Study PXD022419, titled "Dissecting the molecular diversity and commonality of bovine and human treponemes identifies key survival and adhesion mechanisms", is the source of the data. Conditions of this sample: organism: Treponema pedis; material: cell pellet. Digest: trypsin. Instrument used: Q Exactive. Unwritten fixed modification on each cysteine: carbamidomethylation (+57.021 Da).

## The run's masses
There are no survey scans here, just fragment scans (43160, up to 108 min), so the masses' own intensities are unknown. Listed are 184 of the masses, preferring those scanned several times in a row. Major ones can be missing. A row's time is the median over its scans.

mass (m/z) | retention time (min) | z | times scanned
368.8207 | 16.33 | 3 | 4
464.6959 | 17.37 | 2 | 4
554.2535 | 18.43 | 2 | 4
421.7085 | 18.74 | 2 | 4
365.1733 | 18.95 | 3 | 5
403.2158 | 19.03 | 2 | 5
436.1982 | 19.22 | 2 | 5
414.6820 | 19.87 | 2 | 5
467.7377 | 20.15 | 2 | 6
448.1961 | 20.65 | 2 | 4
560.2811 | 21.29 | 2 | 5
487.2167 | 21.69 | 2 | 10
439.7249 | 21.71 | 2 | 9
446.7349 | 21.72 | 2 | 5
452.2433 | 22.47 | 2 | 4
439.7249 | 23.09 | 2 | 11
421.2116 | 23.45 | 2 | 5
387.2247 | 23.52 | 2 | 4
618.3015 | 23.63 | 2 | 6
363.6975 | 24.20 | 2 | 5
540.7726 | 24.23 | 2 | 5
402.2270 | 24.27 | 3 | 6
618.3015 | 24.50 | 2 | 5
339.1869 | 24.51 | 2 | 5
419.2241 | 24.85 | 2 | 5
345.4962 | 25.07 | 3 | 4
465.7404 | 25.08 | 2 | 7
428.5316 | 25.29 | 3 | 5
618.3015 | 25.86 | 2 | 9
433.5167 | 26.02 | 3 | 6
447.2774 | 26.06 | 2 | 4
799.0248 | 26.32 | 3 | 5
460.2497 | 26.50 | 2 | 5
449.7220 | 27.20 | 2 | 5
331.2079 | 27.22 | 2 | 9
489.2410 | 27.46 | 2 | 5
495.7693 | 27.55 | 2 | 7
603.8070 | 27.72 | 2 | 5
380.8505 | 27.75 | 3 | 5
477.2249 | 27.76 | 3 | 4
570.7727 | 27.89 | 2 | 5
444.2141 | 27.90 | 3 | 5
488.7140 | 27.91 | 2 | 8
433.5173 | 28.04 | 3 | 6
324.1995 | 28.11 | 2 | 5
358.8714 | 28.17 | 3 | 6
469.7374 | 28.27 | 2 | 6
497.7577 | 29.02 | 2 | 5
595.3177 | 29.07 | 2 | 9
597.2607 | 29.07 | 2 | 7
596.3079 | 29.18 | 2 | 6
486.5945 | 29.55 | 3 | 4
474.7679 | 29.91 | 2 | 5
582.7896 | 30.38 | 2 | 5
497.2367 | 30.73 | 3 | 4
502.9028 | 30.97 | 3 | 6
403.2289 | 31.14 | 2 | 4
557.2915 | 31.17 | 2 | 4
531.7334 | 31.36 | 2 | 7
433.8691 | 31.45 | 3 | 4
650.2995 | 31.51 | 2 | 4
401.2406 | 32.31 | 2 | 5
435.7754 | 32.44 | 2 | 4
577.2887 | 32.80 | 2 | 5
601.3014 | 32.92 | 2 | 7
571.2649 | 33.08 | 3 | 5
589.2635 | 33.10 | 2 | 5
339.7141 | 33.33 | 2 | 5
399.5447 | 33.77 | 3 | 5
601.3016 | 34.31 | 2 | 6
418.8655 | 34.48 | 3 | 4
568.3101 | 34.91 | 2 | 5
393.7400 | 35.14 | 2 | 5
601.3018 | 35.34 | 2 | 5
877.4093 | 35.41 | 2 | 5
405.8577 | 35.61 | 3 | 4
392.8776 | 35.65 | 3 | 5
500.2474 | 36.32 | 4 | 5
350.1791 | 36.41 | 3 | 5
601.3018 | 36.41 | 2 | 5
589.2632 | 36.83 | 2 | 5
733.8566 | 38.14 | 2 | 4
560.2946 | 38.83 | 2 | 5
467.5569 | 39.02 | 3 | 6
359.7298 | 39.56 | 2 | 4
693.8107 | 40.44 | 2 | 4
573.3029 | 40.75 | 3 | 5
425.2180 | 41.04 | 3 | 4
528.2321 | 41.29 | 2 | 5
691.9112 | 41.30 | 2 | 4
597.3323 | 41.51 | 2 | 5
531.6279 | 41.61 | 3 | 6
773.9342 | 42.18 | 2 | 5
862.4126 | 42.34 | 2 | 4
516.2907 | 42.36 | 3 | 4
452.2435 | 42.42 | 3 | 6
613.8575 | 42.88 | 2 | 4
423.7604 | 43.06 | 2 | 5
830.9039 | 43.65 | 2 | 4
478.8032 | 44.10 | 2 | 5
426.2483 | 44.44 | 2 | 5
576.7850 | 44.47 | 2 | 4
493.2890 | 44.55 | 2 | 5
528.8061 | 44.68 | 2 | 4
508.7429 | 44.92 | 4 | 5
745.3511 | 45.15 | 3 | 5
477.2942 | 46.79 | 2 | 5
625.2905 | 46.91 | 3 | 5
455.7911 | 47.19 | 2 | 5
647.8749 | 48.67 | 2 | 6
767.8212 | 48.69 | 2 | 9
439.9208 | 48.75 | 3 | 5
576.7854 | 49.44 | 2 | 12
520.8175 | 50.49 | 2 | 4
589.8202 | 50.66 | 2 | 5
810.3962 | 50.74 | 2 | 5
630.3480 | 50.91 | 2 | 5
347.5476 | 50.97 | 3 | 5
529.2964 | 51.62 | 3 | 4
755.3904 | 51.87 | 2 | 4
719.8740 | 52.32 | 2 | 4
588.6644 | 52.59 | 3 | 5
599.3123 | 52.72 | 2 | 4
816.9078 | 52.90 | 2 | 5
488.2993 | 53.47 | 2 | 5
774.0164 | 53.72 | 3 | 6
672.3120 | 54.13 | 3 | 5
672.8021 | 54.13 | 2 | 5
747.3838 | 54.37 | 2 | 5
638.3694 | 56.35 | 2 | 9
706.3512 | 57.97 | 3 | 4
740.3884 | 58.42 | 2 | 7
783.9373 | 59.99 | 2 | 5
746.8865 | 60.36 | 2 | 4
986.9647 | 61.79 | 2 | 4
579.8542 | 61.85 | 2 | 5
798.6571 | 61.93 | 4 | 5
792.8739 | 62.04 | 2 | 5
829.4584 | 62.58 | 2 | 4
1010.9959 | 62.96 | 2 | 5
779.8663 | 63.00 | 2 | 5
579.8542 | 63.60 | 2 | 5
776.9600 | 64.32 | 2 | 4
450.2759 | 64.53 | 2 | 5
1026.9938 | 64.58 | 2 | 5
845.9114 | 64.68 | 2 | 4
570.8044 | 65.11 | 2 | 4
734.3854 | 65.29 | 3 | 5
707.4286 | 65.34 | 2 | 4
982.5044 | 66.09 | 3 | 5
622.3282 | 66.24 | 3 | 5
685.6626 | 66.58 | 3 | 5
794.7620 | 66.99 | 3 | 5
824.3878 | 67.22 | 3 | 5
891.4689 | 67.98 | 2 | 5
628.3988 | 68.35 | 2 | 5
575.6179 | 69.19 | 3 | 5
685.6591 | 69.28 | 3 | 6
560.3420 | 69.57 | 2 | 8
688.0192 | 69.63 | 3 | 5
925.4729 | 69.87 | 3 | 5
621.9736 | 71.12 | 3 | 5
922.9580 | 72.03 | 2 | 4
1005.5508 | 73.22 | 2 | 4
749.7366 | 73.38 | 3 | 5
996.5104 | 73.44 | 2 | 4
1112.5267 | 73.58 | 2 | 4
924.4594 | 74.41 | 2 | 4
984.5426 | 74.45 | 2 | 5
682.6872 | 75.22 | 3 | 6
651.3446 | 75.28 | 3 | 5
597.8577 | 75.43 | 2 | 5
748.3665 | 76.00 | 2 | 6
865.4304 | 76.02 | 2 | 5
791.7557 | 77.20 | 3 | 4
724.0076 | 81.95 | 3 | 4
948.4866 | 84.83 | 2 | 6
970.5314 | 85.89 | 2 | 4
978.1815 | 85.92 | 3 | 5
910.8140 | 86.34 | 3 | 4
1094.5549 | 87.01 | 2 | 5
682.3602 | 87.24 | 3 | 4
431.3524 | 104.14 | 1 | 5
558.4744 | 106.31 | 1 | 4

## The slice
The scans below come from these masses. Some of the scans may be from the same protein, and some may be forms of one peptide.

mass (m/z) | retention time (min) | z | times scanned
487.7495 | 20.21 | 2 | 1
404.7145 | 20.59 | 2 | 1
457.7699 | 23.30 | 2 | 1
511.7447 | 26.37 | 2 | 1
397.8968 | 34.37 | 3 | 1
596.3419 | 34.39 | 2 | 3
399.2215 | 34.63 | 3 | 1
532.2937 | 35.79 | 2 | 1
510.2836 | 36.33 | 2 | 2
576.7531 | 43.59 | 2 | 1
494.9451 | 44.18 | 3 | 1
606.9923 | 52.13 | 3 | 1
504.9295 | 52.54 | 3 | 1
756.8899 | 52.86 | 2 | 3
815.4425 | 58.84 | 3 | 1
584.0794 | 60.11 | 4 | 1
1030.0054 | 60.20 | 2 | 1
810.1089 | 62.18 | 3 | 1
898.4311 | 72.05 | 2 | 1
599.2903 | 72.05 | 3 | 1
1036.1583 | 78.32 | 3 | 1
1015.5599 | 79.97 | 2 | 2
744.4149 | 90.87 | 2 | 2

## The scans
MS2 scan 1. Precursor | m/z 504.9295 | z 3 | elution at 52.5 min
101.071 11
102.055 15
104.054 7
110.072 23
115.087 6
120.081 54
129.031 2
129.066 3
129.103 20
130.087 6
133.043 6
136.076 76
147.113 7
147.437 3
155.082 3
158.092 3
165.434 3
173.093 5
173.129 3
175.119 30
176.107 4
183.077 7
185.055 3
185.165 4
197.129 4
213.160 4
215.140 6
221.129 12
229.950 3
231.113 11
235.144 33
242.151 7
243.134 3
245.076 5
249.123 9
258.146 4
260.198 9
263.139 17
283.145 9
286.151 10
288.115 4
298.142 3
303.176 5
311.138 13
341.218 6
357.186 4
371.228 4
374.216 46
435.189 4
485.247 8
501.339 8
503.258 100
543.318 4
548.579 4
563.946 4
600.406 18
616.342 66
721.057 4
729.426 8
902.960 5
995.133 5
Peak annotations:
  175.119 y1 +R
  303.176 y2 +Q
  374.216 y3 +A
  503.258 y4 +E
  616.342 y5 +I
  729.426 y6 +L
  263.139 b2 +VY
  158.092 y1-NH3
  286.151 y2-NH3
  357.186 y3-NH3
  485.247 y4-H2O
  235.144 a2
  155.082 TA-H2O internal
  173.093 TA internal
  215.140 IE-CO internal
  221.129 FT-CO internal
  231.113 FT-H2O internal
  243.134 IE internal
  249.123 FT internal
  283.145 YF-CO internal
  311.138 YF internal
  435.189 FTAD internal
  101.071 imm(Q)
  102.055 imm(E)
  120.081 imm(F)
  136.076 imm(Y)
Best candidate: VYFTADSLIEAQR
Probability: 99%

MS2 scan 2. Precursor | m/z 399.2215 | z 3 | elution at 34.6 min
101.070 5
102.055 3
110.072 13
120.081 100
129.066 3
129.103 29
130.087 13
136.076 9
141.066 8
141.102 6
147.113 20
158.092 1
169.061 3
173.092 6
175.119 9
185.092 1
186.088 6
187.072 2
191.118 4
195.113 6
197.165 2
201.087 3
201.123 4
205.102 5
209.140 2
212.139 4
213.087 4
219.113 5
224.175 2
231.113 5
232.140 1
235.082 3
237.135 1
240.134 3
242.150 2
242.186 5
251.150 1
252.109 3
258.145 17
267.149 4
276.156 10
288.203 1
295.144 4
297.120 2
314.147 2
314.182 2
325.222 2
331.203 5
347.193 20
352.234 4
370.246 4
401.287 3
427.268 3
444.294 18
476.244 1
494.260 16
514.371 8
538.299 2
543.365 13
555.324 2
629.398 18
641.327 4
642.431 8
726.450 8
Peak annotations:
  147.113 y1 +K
  276.156 y2 +E
  347.193 y3 +A
  494.260 y4 +F
  641.327 y5 +F
  242.186 b2 +KL
  370.246 b3 +Q
  427.268 b4 +G
  555.324 b5 +Q
  129.103 y1-H2O
  130.087 y1-NH3
  258.145 y2-H2O
  476.244 y4-H2O
  224.175 b2-H2O
  352.234 b3-H2O
  538.299 b5-NH3
  158.092 QG-CO internal
  173.092 AE-CO internal
  186.088 QG internal
  191.118 FA-CO internal
  201.087 AE internal
  219.113 FA internal
  242.150 LQ internal
  267.149 FF-CO internal
  295.144 FF internal
  314.147 QGQ internal
  101.070 imm(Q)
  102.055 imm(E)
  120.081 imm(F)
Best candidate: KLQGQFFAEK
Probability: 99%
Probably co-isolated: APDIIIR, charge 2, m/z 399.25; its peaks: y1 175.119, y2 288.203, y3 401.287, y4 514.371, y5 629.398, y6 726.450

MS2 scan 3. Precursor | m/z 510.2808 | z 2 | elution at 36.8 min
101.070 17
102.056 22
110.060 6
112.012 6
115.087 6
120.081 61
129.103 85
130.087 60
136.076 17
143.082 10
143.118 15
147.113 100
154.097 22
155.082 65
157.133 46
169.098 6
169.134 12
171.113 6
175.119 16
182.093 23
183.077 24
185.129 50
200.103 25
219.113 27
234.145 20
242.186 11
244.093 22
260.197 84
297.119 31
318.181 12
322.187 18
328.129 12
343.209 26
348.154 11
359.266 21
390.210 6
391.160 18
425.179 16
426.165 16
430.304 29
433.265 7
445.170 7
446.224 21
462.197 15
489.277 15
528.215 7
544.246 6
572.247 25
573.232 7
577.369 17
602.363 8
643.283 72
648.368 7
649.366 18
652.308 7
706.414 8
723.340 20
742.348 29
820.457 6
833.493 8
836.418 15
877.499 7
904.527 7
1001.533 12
Peak annotations:
  147.113 y1 +K
  260.197 y2 +L
  359.266 y3 +V
  430.304 y4 +A
  577.369 y5 +F
  706.414 y6 +E
  820.457 y7 +N
  200.103 b2 +QA
  129.103 y1-H2O
  130.087 y1-NH3
  242.186 y2-H2O
  182.093 b2-H2O
  183.077 b2-NH3
  297.119 b3-NH3
  425.179 b4-H2O
  426.165 b4-NH3
  572.247 b5-H2O
  573.232 b5-NH3
  643.283 b6-H2O
  742.348 b7-H2O
  101.070 a1
  143.118 AV-CO internal
  171.113 AV internal
  219.113 FA internal
  244.093 NE internal
  318.181 FAV internal
  348.154 EFA internal
  391.160 NEF internal
  462.197 ANEF internal
  102.056 imm(E)
  120.081 imm(F)
Best candidate: QANEFAVLK
Probability: 99%

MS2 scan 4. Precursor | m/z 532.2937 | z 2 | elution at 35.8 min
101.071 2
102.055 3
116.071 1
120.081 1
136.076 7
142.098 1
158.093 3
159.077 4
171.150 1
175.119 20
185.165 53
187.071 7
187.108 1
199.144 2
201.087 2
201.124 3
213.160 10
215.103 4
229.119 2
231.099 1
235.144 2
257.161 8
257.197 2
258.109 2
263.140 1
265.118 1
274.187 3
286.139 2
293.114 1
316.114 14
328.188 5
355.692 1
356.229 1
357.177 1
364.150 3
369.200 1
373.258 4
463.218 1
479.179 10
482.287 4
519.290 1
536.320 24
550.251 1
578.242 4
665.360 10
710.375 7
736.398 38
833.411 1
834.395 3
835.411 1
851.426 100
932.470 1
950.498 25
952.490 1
Peak annotations:
  175.119 y1 +R
  274.187 y2 +V
  373.258 y3 +V
  536.320 y4 +Y
  665.360 y5 +E
  736.398 y6 +A
  851.426 y7 +D
  950.498 y8 +V
  213.160 b2 +IV
  328.188 b3 +D
  158.093 y1-NH3
  257.161 y2-NH3
  356.229 y3-NH3
  519.290 y4-NH3
  833.411 y7-H2O
  834.395 y7-NH3
  185.165 a2
  159.077 DA-CO internal
  171.150 VV-CO internal
  187.071 DA internal
  187.108 VD-CO internal
  199.144 VV internal
  201.087 AE internal
  215.103 VD internal
  235.144 YV-CO internal
  263.140 YV internal
  265.118 EY-CO internal
  286.139 VDA internal
  293.114 EY internal
  316.114 DAE internal
  364.150 AEY internal
  463.218 AEYV internal
  479.179 DAEY internal
  102.055 imm(E)
  136.076 imm(Y)
Best candidate: IVDAEYVVR
Probability: 99%

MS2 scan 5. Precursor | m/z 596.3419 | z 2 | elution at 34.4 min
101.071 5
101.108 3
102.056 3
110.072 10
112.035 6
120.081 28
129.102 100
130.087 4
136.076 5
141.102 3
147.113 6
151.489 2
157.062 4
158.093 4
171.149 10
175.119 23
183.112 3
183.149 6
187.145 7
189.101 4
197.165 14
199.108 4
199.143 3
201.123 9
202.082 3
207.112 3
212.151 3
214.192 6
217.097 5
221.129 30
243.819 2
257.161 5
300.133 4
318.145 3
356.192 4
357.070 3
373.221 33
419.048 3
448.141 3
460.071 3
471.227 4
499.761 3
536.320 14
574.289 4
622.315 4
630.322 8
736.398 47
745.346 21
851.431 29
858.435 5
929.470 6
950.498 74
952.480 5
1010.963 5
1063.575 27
Compared with scan 4, the neutral mass is about 128.10 Da heavier. Recurring here: that scan's y1, y4, y6, y7 and y8.
Peak annotations:
  175.119 y1 +R
  536.320 y4 +YVV
  736.398 y6 +AE
  851.431 y7 +D
  950.498 y8 +V
  1063.575 y9 +I
  158.093 y1-NH3
  257.161 y2-NH3
  101.108 a1
  214.192 a2
  102.056 imm(E)
  136.076 imm(Y)
Best candidate: KIVDAEYVVR
Probability: 99%
Probably co-isolated: FSTIDAADPTR, charge 2, m/z 597.30; its peaks: y3 373.221, y6 630.322, y7 745.346, y8 858.435

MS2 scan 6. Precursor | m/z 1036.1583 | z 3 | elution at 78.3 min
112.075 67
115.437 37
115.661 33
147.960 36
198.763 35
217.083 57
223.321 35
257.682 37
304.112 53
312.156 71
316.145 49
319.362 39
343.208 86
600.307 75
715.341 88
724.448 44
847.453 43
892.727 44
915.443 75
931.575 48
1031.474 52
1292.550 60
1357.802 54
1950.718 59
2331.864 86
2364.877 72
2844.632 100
Peak annotations:
  343.208 y3 +PAR
  600.307 y5 +QE
  715.341 y6 +D
  915.443 y8 +SL
  1292.550 y11 +DFD
  217.083 b2 +TD
  304.112 b3 +S
  312.156 PVD internal
Best candidate: TDSVSDLVACIGIADTPVDFDSLDQEPAR
Probability: 90%

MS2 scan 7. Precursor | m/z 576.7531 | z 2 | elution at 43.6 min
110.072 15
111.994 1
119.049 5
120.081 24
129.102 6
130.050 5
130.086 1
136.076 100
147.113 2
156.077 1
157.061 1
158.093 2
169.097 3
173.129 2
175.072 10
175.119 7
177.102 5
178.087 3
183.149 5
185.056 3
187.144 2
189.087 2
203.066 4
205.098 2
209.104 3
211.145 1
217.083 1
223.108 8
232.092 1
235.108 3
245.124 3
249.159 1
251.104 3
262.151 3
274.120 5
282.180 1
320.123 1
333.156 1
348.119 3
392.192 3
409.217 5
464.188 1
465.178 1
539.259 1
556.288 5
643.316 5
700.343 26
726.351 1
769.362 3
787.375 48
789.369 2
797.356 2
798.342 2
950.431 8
Peak annotations:
  175.119 y1 +R
  262.151 y2 +S
  409.217 y3 +F
  556.288 y4 +F
  643.316 y5 +S
  700.343 y6 +G
  787.375 y7 +S
  950.431 y8 +Y
  203.066 b2 +DS
  158.093 y1-NH3
  245.124 y2-NH3
  392.192 y3-NH3
  539.259 y4-NH3
  769.362 y7-H2O
  185.056 b2-H2O
  348.119 b3-H2O
  175.072 a2
  223.108 SY-CO internal
  232.092 SGS internal
  235.108 SF internal
  251.104 SY internal
  120.081 imm(F)
  136.076 imm(Y)
Best candidate: DSYSGSFFSR
Probability: 99%

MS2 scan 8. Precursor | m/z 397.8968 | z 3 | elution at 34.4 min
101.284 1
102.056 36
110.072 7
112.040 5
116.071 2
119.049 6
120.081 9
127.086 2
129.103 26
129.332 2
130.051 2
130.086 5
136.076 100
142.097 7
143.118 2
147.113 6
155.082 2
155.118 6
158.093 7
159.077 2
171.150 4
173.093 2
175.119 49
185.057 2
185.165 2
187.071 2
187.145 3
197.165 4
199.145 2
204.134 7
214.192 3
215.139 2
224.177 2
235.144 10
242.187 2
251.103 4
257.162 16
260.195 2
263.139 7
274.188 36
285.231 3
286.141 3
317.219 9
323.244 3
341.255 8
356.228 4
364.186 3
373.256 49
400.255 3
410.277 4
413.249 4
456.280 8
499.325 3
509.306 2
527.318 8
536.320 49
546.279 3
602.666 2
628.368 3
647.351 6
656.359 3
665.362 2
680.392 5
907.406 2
Compared with scan 4, the neutral mass is about 128.10 Da heavier. Shared peaks include scan 4's y1, y2, y3, y4 and y5. Shifted by that mass: that scan's b2 to 341.255 (b3 here), b3 to 456.280 (b4 here).
Peak annotations:
  175.119 y1 +R
  274.188 y2 +V
  373.256 y3 +V
  536.320 y4 +Y
  665.362 y5 +E
  242.187 b2 +KI
  341.255 b3 +V
  456.280 b4 +D
  527.318 b5 +A
  656.359 b6 +E
  158.093 y1-NH3
  257.162 y2-NH3
  356.228 y3-NH3
  647.351 y5-H2O
  224.177 b2-H2O
  323.244 b3-H2O
  509.306 b5-H2O
  214.192 a2
  499.325 a5
  628.368 a6
  159.077 DA-CO internal
  171.150 VV-CO internal
  187.071 DA internal
  199.145 VV internal
  235.144 YV-CO internal
  263.139 YV internal
  286.141 VDA internal
  102.056 imm(E)
  136.076 imm(Y)
Best candidate: KIVDAEYVVR
Probability: 99%

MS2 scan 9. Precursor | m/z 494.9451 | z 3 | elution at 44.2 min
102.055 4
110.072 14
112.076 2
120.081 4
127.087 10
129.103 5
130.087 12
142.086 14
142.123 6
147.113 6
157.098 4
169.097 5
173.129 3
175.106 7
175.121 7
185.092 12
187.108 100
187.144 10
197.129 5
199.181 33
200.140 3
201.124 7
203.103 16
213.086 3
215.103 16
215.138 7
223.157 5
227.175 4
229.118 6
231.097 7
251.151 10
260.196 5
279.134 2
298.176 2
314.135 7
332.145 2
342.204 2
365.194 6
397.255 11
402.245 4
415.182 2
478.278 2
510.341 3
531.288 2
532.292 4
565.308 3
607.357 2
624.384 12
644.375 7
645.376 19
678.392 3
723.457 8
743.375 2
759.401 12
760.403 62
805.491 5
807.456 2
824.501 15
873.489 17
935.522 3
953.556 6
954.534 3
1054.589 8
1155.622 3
Peak annotations:
  147.113 y1 +K
  260.196 y2 +L
  397.255 y3 +H
  510.341 y4 +L
  624.384 y5 +N
  723.457 y6 +V
  824.501 y7 +T
  1054.589 y9 +TE
  215.103 b2 +DV
  129.103 y1-H2O
  130.087 y1-NH3
  607.357 y5-NH3
  935.522 y8-H2O
  187.108 a2
  314.135 TTE-H2O internal
  332.145 TTE internal
  365.194 NLH internal
  478.278 NLHL internal
  102.055 imm(E)
  110.072 imm(H)
Best candidate: DVITTETVNLHLK
Probability: 99%

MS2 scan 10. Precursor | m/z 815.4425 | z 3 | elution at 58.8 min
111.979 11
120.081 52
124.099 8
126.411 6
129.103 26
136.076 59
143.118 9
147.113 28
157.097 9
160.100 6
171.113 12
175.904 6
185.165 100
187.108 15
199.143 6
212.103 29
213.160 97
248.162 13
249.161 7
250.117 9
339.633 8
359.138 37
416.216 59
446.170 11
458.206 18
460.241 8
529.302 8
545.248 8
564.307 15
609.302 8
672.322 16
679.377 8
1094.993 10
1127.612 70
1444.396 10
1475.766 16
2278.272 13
Peak annotations:
  147.113 y1 +K
  248.162 y2 +T
  679.377 y6
  1127.612 y10
  564.307 y10++
  1475.766 y13 +ANY
  213.160 b2 +LV
  129.103 y1-H2O
  185.165 a2
  143.118 GL-CO internal
  171.113 GL internal
  187.108 VS internal
  199.143 VV internal
  212.103 PN internal
  359.138 PNM[+15.9949] internal
  446.170 SPNM[+15.9949] internal
  458.206 PNM[+15.9949]V internal
  120.081 imm(F)
  136.076 imm(Y)
Best candidate: LVVSPNM[+15.9949]VIANYPTLHNFGLTK
Probability: 90%

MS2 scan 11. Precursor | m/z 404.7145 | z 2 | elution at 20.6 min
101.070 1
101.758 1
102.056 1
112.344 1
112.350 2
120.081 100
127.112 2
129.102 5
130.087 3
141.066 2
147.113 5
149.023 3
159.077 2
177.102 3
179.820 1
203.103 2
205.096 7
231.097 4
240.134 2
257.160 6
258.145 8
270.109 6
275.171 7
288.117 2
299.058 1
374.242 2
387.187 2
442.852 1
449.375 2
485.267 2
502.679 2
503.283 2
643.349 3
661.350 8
Peak annotations:
  147.113 y1 +K
  275.171 y2 +Q
  374.242 y3 +V
  503.283 y4 +E
  661.350 y6 +GT
  205.096 b2 +FG
  129.102 y1-H2O
  130.087 y1-NH3
  257.160 y2-H2O
  258.145 y2-NH3
  485.267 y4-H2O
  643.349 y6-H2O
  177.102 a2
  141.066 GT-H2O internal
  159.077 GT internal
  203.103 TE-CO internal
  231.097 TE internal
  270.109 GTE-H2O internal
  288.117 GTE internal
  387.187 GTEV internal
  101.070 imm(Q)
  102.056 imm(E)
  120.081 imm(F)
Best candidate: FGTEVQK
Probability: 99%

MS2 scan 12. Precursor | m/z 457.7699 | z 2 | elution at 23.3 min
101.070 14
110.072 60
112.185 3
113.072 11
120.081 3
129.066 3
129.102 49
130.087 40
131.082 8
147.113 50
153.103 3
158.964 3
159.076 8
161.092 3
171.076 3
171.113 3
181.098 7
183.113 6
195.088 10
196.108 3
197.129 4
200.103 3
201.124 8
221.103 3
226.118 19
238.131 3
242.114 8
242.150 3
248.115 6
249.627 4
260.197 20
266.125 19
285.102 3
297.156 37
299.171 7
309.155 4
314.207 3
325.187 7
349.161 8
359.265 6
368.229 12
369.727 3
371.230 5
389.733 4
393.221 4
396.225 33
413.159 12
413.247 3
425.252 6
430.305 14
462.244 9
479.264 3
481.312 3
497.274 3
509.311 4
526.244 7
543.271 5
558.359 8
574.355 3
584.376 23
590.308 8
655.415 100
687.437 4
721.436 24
Peak annotations:
  147.113 y1 +K
  260.197 y2 +I
  359.265 y3 +V
  430.305 y4 +A
  558.359 y5 +Q
  655.415 y6 +P
  159.076 b2 +AS
  129.102 y1-H2O
  130.087 y1-NH3
  369.727 y7-H2O++
  413.247 y8-H2O++
  242.114 b3-H2O
  131.082 a2
  297.156 PQA internal
  299.171 QAV internal
  396.225 PQAV internal
  509.311 PQAVI internal
  101.070 imm(Q)
Best candidate: ASTPQAVIK
Probability: 99%

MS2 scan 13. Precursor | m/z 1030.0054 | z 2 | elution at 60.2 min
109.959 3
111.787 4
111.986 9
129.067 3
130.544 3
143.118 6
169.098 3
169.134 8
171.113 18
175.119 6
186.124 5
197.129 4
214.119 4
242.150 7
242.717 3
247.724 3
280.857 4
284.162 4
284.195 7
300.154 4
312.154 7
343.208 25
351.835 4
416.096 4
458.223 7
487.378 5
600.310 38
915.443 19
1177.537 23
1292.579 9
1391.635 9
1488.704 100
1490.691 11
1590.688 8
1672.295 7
Compared with scan 6, this peptide measures about 1047.46 Da lighter. Recurring here: that scan's y3, y5 and y8.
Peak annotations:
  175.119 y1 +R
  343.208 y3 +PA
  600.310 y5 +QE
  915.443 y8 +SLD
  1177.537 y10 +FD
  1292.579 y11 +D
  1391.635 y12 +V
  1488.704 y13 +P
  171.113 b2 +IG
  284.195 b3 +I
  143.118 a2
  169.098 PA internal
  169.134 PV-CO internal
  197.129 PV internal
  242.150 GIA internal
  300.154 IAD internal
  312.154 PVD internal
Best candidate: IGIADTPVDFDSLDQEPAR
Probability: 99%

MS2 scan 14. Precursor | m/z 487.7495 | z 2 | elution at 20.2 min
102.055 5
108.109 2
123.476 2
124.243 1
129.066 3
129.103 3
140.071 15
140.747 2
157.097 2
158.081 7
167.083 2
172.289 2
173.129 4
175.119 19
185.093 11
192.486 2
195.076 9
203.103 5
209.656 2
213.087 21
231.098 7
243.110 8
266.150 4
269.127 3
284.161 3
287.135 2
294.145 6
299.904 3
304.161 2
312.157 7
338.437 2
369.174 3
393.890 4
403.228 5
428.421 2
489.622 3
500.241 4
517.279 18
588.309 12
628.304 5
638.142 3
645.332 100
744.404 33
Peak annotations:
  175.119 y1 +R
  304.161 y2 +E
  403.228 y3 +V
  517.279 y4 +N
  588.309 y5 +A
  645.332 y6 +G
  744.404 y7 +V
  231.098 b2 +ET
  287.135 y2-NH3
  500.241 y4-NH3
  628.304 y6-NH3
  213.087 b2-H2O
  312.157 b3-H2O
  369.174 b4-H2O
  102.055 a1
  203.103 a2
  129.066 GA internal
  129.103 VG-CO internal
  157.097 VG internal
  243.110 GAN internal
Best candidate: ETVGANVER
Probability: 99%

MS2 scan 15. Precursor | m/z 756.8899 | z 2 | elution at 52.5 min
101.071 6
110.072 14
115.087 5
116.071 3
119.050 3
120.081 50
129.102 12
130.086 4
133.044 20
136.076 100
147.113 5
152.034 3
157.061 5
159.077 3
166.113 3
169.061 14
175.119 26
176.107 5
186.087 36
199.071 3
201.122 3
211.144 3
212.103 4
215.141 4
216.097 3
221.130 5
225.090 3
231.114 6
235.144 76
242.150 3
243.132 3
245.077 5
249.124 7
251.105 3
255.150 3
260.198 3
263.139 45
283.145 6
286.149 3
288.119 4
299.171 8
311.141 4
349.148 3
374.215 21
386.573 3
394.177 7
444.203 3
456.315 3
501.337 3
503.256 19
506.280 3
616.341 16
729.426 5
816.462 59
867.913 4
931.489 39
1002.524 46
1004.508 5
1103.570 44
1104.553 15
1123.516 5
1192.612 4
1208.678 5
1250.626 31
The same neutral mass as scan 1, at another charge and at about the same time. The peaks in common include that scan's b2, y1, y3, y4, y5 and y6.
Peak annotations:
  175.119 y1 +R
  374.215 y3 +AQ
  503.256 y4 +E
  616.341 y5 +I
  729.426 y6 +L
  816.462 y7 +S
  931.489 y8 +D
  1002.524 y9 +A
  1103.570 y10 +T
  1250.626 y11 +F
  263.139 b2 +VY
  286.149 y2-NH3
  235.144 a2
  201.122 SL internal
  221.130 FT-CO internal
  231.114 FT-H2O internal
  249.124 FT internal
  283.145 YF-CO internal
  288.119 TAD internal
  311.141 YF internal
  101.071 imm(Q)
  120.081 imm(F)
  136.076 imm(Y)
Best candidate: VYFTADSLIEAQR
Probability: 99%

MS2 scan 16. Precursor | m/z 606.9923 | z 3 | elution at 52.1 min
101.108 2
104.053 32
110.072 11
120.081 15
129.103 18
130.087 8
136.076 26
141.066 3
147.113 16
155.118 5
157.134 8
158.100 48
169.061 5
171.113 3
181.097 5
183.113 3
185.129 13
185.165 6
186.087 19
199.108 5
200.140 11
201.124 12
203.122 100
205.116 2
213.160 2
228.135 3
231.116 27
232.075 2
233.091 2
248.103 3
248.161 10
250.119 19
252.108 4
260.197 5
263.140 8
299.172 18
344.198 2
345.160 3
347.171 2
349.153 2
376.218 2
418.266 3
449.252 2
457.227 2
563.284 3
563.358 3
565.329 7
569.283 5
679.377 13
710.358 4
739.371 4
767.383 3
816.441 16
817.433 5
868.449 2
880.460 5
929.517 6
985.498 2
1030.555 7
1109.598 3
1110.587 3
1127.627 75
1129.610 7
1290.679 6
Compared with scan 10, the neutral mass is about 625.35 Da lighter. Recurring here: scan 10's y1, y2, y6 and y10.
Peak annotations:
  147.113 y1 +K
  248.161 y2 +T
  418.266 y4 +GL
  565.329 y5 +F
  679.377 y6 +N
  816.441 y7 +H
  929.517 y8 +L
  1030.555 y9 +T
  1127.627 y10 +P
  1290.679 y11 +Y
  231.116 b2 +MV
  344.198 b3 +I
  129.103 y1-H2O
  130.087 y1-NH3
  201.124 y4-NH3++
  1109.598 y10-H2O
  1110.587 y10-NH3
  203.122 a2
  157.134 IA-CO internal
  171.113 GL internal
  181.097 PT-H2O internal
  185.129 IA internal
  185.165 VI-CO internal
  186.087 AN internal
  199.108 PT internal
  213.160 VI internal
  252.108 HN internal
  299.172 IAN internal
  349.153 ANY internal
  449.252 PTLH internal
  710.358 PTLHNF internal
  101.108 imm(K)
  104.053 imm(M)
  110.072 imm(H)
  120.081 imm(F)
  136.076 imm(Y)
Best candidate: MVIANYPTLHNFGLTK
Probability: 99%

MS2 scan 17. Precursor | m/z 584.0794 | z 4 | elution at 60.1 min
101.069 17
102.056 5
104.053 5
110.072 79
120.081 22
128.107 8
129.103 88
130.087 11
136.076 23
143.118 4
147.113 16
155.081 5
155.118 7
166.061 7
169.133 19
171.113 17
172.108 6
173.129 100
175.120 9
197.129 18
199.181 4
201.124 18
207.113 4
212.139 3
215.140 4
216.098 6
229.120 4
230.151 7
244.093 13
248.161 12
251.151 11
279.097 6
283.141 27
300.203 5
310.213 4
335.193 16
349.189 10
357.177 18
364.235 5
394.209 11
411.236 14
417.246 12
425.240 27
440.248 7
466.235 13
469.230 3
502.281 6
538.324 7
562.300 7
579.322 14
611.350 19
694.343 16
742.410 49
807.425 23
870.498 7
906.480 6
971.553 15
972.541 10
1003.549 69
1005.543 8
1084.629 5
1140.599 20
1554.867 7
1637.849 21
Peak annotations:
  147.113 y1 +K
  248.161 y2 +T
  335.193 y3 +S
  466.235 y4 +M
  579.322 y5 +I
  694.343 y6 +D
  807.425 y7 +I
  1003.549 y9 +PV
  502.281 y9++
  1140.599 y10 +H
  201.124 b2 +TV
  611.350 b6
  129.103 y1-H2O
  130.087 y1-NH3
  230.151 y2-H2O
  173.129 a2
  155.081 PG internal
  169.133 PV-CO internal
  197.129 PV internal
  216.098 NE-CO internal
  229.120 ID internal
  244.093 NE internal
  251.151 LH internal
  283.141 PGQ internal
  310.213 PVI internal
  357.177 LNE internal
  364.235 ILH internal
  411.236 KPGQ internal
  425.240 PVID internal
  538.324 PVIDI internal
  102.056 imm(E)
  104.053 imm(M)
  110.072 imm(H)
Best candidate: TVKPGQLNEILHPVIDIMSTK
Probability: 99%

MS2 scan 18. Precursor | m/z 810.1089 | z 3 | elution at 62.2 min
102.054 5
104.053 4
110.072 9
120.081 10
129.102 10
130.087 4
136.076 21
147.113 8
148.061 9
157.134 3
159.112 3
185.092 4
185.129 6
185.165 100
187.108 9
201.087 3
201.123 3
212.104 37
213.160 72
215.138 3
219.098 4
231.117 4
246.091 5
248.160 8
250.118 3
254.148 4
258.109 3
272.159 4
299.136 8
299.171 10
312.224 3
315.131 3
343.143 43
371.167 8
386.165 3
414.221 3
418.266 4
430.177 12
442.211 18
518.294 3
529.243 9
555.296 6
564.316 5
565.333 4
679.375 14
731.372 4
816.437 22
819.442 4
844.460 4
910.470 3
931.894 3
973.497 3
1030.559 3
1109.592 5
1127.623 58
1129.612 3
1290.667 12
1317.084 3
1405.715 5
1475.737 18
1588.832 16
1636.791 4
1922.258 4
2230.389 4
Against scan 10, this peptide measures about 16.00 Da lighter. The peaks in common include that scan's b2, y1, y2, y6, y10, y10++ and y13.
Peak annotations:
  147.113 y1 +K
  248.160 y2 +T
  418.266 y4 +GL
  565.333 y5 +F
  679.375 y6 +N
  816.437 y7 +H
  1030.559 y9 +TL
  1127.623 y10 +P
  564.316 y10++
  1290.667 y11 +Y
  1475.737 y13 +AN
  1588.832 y14 +I
  844.460 y15++ +V
  213.160 b2 +LV
  312.224 b3 +V
  129.102 y1-H2O
  130.087 y1-NH3
  201.123 y4-NH3++
  1109.592 y10-H2O
  185.165 a2
  157.134 IA-CO internal
  159.112 VS-CO internal
  185.092 SP internal
  185.129 IA internal
  187.108 VS internal
  212.104 PN internal
  215.138 TL internal
  231.117 MV internal
  246.091 NM internal
  254.148 GLT-H2O internal
  272.159 GLT internal
  299.136 SPN internal
  299.171 IAN internal
  343.143 PNM internal
  430.177 SPNM internal
  442.211 PNMV internal
  555.296 PNMVI internal
  104.053 imm(M)
  110.072 imm(H)
  120.081 imm(F)
  136.076 imm(Y)
Best candidate: LVVSPNMVIANYPTLHNFGLTK
Probability: 99%

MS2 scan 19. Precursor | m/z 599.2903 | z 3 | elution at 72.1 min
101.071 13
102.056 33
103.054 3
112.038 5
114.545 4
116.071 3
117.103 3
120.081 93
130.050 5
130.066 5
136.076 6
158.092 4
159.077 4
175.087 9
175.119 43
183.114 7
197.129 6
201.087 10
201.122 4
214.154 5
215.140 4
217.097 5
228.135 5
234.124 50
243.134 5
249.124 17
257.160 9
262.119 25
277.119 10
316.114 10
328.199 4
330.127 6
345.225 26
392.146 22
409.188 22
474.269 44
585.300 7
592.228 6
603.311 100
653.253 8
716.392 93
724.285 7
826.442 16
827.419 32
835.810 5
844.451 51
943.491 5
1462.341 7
Peak annotations:
  175.119 y1 +R
  345.225 y3 +AV
  474.269 y4 +E
  603.311 y5 +E
  716.392 y6 +L
  844.451 y7 +Q
  262.119 b2 +NF
  409.188 b3 +F
  653.253 b5 +EN[+0.9840]
  724.285 b6 +A
  158.092 y1-NH3
  257.160 y2-NH3
  328.199 y3-NH3
  585.300 y5-H2O
  826.442 y7-H2O
  827.419 y7-NH3
  234.124 a2
  201.087 AE internal
  215.140 LE-CO internal
  228.135 VQ internal
  243.134 LE internal
  249.124 FE-CO internal
  277.119 FE internal
  316.114 EN[+0.9840]A internal
  330.127 EEA internal
  392.146 FEN[+0.9840] internal
  101.071 imm(Q)
  102.056 imm(E)
  120.081 imm(F)
Best candidate: NFFEN[+0.9840]AEVQLEEAVR
Probability: 90%

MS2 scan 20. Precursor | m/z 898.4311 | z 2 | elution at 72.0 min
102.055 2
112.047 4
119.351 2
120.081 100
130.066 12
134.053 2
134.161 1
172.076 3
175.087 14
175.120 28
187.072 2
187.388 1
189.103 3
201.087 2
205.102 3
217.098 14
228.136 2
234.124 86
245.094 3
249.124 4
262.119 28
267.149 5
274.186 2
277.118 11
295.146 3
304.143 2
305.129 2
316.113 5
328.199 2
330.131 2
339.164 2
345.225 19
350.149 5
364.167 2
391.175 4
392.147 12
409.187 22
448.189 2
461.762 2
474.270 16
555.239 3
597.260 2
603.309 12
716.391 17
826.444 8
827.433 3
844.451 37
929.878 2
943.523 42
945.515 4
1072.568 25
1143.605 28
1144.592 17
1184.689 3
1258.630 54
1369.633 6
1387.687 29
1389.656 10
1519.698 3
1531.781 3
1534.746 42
Same neutral mass as scan 19, at another charge and at about the same time. The peaks in common include scan 19's b2, b3, y1, y3, y4, y5, y6 and y7.
Peak annotations:
  175.120 y1 +R
  274.186 y2 +V
  345.225 y3 +A
  474.270 y4 +E
  603.309 y5 +E
  716.391 y6 +L
  844.451 y7 +Q
  943.523 y8 +V
  1072.568 y9 +E
  1143.605 y10 +A
  1258.630 y11 +N[+0.9840]
  1387.687 y12 +E
  1534.746 y13 +F
  262.119 b2 +NF
  409.187 b3 +F
  328.199 y3-NH3
  826.444 y7-H2O
  827.433 y7-NH3
  245.094 b2-NH3
  391.175 b3-H2O
  234.124 a2
  187.072 N[+0.9840]A internal
  201.087 AE internal
  228.136 VQ internal
  249.124 FE-CO internal
  267.149 FF-CO internal
  277.118 FE internal
  295.146 FF internal
  316.113 EN[+0.9840]A internal
  330.131 EEA internal
  392.147 FEN[+0.9840] internal
  102.055 imm(E)
  120.081 imm(F)
Best candidate: NFFEN[+0.9840]AEVQLEEAVR
Probability: 98%

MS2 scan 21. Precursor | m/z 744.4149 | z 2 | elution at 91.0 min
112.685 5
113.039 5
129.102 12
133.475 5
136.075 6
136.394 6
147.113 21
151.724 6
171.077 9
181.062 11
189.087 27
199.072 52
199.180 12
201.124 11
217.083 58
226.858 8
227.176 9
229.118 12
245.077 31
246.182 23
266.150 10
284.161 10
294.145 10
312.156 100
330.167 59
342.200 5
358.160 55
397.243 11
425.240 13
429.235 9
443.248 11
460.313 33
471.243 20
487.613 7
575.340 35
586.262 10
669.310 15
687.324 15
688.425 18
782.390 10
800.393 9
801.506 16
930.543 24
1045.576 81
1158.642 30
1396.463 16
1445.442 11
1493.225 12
Peak annotations:
  147.113 y1 +K
  246.182 y2 +V
  460.313 y4 +TL
  575.340 y5 +D
  688.425 y6 +L
  801.506 y7 +L
  930.543 y8 +E
  1045.576 y9 +D
  217.083 b2 +ES
  330.167 b3 +I
  443.248 b4 +I
  687.324 b6 +DE
  800.393 b7 +L
  129.102 y1-H2O
  199.072 b2-H2O
  312.156 b3-H2O
  425.240 b4-H2O
  669.310 b6-H2O
  782.390 b7-H2O
  189.087 a2
  199.180 II-CO internal
  201.124 SI internal
  227.176 II internal
  229.118 ID internal
  245.077 DE internal
  342.200 IID internal
  358.160 IDE internal
  429.235 SIID internal
  471.243 IIDE internal
Best candidate: ESIIDELLDTLVK
Probability: 99%

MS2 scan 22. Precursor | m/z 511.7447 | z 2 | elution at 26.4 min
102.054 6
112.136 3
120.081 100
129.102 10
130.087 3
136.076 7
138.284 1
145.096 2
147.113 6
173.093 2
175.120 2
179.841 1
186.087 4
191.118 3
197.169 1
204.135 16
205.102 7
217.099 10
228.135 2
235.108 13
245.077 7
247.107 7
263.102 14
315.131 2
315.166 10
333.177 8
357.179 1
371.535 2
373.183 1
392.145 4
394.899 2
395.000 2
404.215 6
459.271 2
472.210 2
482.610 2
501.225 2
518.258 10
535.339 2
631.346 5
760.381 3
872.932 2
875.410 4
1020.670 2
Peak annotations:
  147.113 y1 +K
  204.135 y2 +G
  333.177 y3 +E
  404.215 y4 +A
  518.258 y5 +N
  631.346 y6 +I
  760.381 y7 +E
  875.410 y8 +D
  263.102 b2 +FD
  392.145 b3 +E
  129.102 y1-H2O
  130.087 y1-NH3
  315.166 y3-H2O
  501.225 y5-NH3
  235.108 a2
  186.087 NA internal
  228.135 IN internal
  245.077 DE internal
  315.131 NAE internal
  357.179 EIN internal
  102.054 imm(E)
  120.081 imm(F)
Best candidate: FDEINAEGK
Probability: 99%

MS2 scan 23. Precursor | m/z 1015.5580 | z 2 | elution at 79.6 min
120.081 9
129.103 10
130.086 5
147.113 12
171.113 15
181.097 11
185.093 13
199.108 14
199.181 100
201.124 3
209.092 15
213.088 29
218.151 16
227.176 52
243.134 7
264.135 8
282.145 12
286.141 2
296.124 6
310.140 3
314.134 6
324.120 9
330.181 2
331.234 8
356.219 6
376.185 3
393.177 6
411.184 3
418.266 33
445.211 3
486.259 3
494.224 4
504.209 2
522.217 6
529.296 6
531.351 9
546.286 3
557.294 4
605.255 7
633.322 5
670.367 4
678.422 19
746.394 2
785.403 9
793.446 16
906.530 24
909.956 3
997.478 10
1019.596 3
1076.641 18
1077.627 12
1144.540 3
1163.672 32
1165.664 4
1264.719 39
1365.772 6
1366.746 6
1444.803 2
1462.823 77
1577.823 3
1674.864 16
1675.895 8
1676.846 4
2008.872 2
Peak annotations:
  147.113 y1 +K
  218.151 y2 +A
  331.234 y3 +L
  418.266 y4 +S
  531.351 y5 +I
  678.422 y6 +F
  793.446 y7 +D
  906.530 y8 +L
  1076.641 y10 +GL
  1163.672 y11 +S
  1264.719 y12 +T
  1365.772 y13 +T
  1462.823 y14 +P
  227.176 b2 +LI
  356.219 b3 +E
  129.103 y1-H2O
  130.086 y1-NH3
  201.124 y2-NH3
  1444.803 y14-H2O
  199.181 a2
  171.113 GL internal
  181.097 PT-H2O internal
  185.093 PD-CO internal
  199.108 PT internal
  213.088 PD internal
  243.134 IE internal
  296.124 DPT-H2O internal
  310.140 PDP internal
  314.134 DPT internal
  376.185 LDF internal
  557.294 PTTSGL internal
  120.081 imm(F)
Best candidate: LIEPDPTTSGLLDFISLAK
Probability: 99%

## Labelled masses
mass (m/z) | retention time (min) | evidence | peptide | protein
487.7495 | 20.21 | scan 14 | ETVGANVER | Pyruvate, phosphate dikinase (S6A7R4)
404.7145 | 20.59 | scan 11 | FGTEVQK | Pyruvate, phosphate dikinase (S6A7R4)
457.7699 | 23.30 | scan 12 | ASTPQAVIK | PTS system transporter subunit IIA (S6A2S9)
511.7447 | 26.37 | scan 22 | FDEINAEGK | Pyruvate, phosphate dikinase (S6A7R4)
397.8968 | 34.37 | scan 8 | KIVDAEYVVR | Pyruvate, phosphate dikinase (S6A7R4)
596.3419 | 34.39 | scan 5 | KIVDAEYVVR | Pyruvate, phosphate dikinase (S6A7R4)
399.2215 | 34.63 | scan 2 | KLQGQFFAEK | Pyruvate, phosphate dikinase (S6A7R4)
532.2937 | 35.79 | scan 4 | IVDAEYVVR | Pyruvate, phosphate dikinase (S6A7R4)
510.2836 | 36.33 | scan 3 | QANEFAVLK | Pyruvate, phosphate dikinase (S6A7R4)
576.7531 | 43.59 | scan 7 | DSYSGSFFSR | Pyruvate, phosphate dikinase (S6A7R4)
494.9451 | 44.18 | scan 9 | DVITTETVNLHLK | PTS system transporter subunit IIA (S6A2S9)
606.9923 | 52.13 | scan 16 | MVIANYPTLHNFGLTK | Pyruvate, phosphate dikinase (S6A7R4)
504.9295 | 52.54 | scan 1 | VYFTADSLIEAQR | Pyruvate, phosphate dikinase (S6A7R4)
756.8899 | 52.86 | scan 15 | VYFTADSLIEAQR | Pyruvate, phosphate dikinase (S6A7R4)
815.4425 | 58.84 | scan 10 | LVVSPNM[+15.9949]VIANYPTLHNFGLTK | Pyruvate, phosphate dikinase (S6A7R4)
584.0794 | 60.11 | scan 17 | TVKPGQLNEILHPVIDIMSTK | Pyruvate, phosphate dikinase (S6A7R4)
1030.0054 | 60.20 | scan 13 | IGIADTPVDFDSLDQEPAR | PTS system transporter subunit IIA (S6A2S9)
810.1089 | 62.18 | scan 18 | LVVSPNMVIANYPTLHNFGLTK | Pyruvate, phosphate dikinase (S6A7R4)
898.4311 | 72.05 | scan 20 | NFFEN[+0.9840]AEVQLEEAVR | Pyruvate, phosphate dikinase (S6A7R4)
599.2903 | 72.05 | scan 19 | NFFEN[+0.9840]AEVQLEEAVR | Pyruvate, phosphate dikinase (S6A7R4)
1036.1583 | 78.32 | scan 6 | TDSVSDLVACIGIADTPVDFDSLDQEPAR | PTS system transporter subunit IIA (S6A2S9)
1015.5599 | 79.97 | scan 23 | LIEPDPTTSGLLDFISLAK | Pyruvate, phosphate dikinase (S6A7R4)
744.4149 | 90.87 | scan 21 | ESIIDELLDTLVK | PTS system transporter subunit IIA (S6A2S9)

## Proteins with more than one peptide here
- Scans 1, 2, 3, 4, 5, 7, 8, 10, 11, 14, 15, 16, 17, 18, 19, 20, 22 and 23: 14 peptides of Pyruvate, phosphate dikinase (TPE_0041, S6A7R4, Treponema pedis). These scans cover residues 14-22, 31-39, 72-78, 91-112, 192-206, 237-246, 254-272, 338-368, 388-400 and 499-517 of its 976 residues.
- Scans 6, 9, 12, 13 and 21: 5 peptides of PTS system transporter subunit IIA (TPE_0440, S6A2S9, Treponema pedis). These scans cover residues 16-28, 33-45, 81-109 and 147-155 of its 162 residues.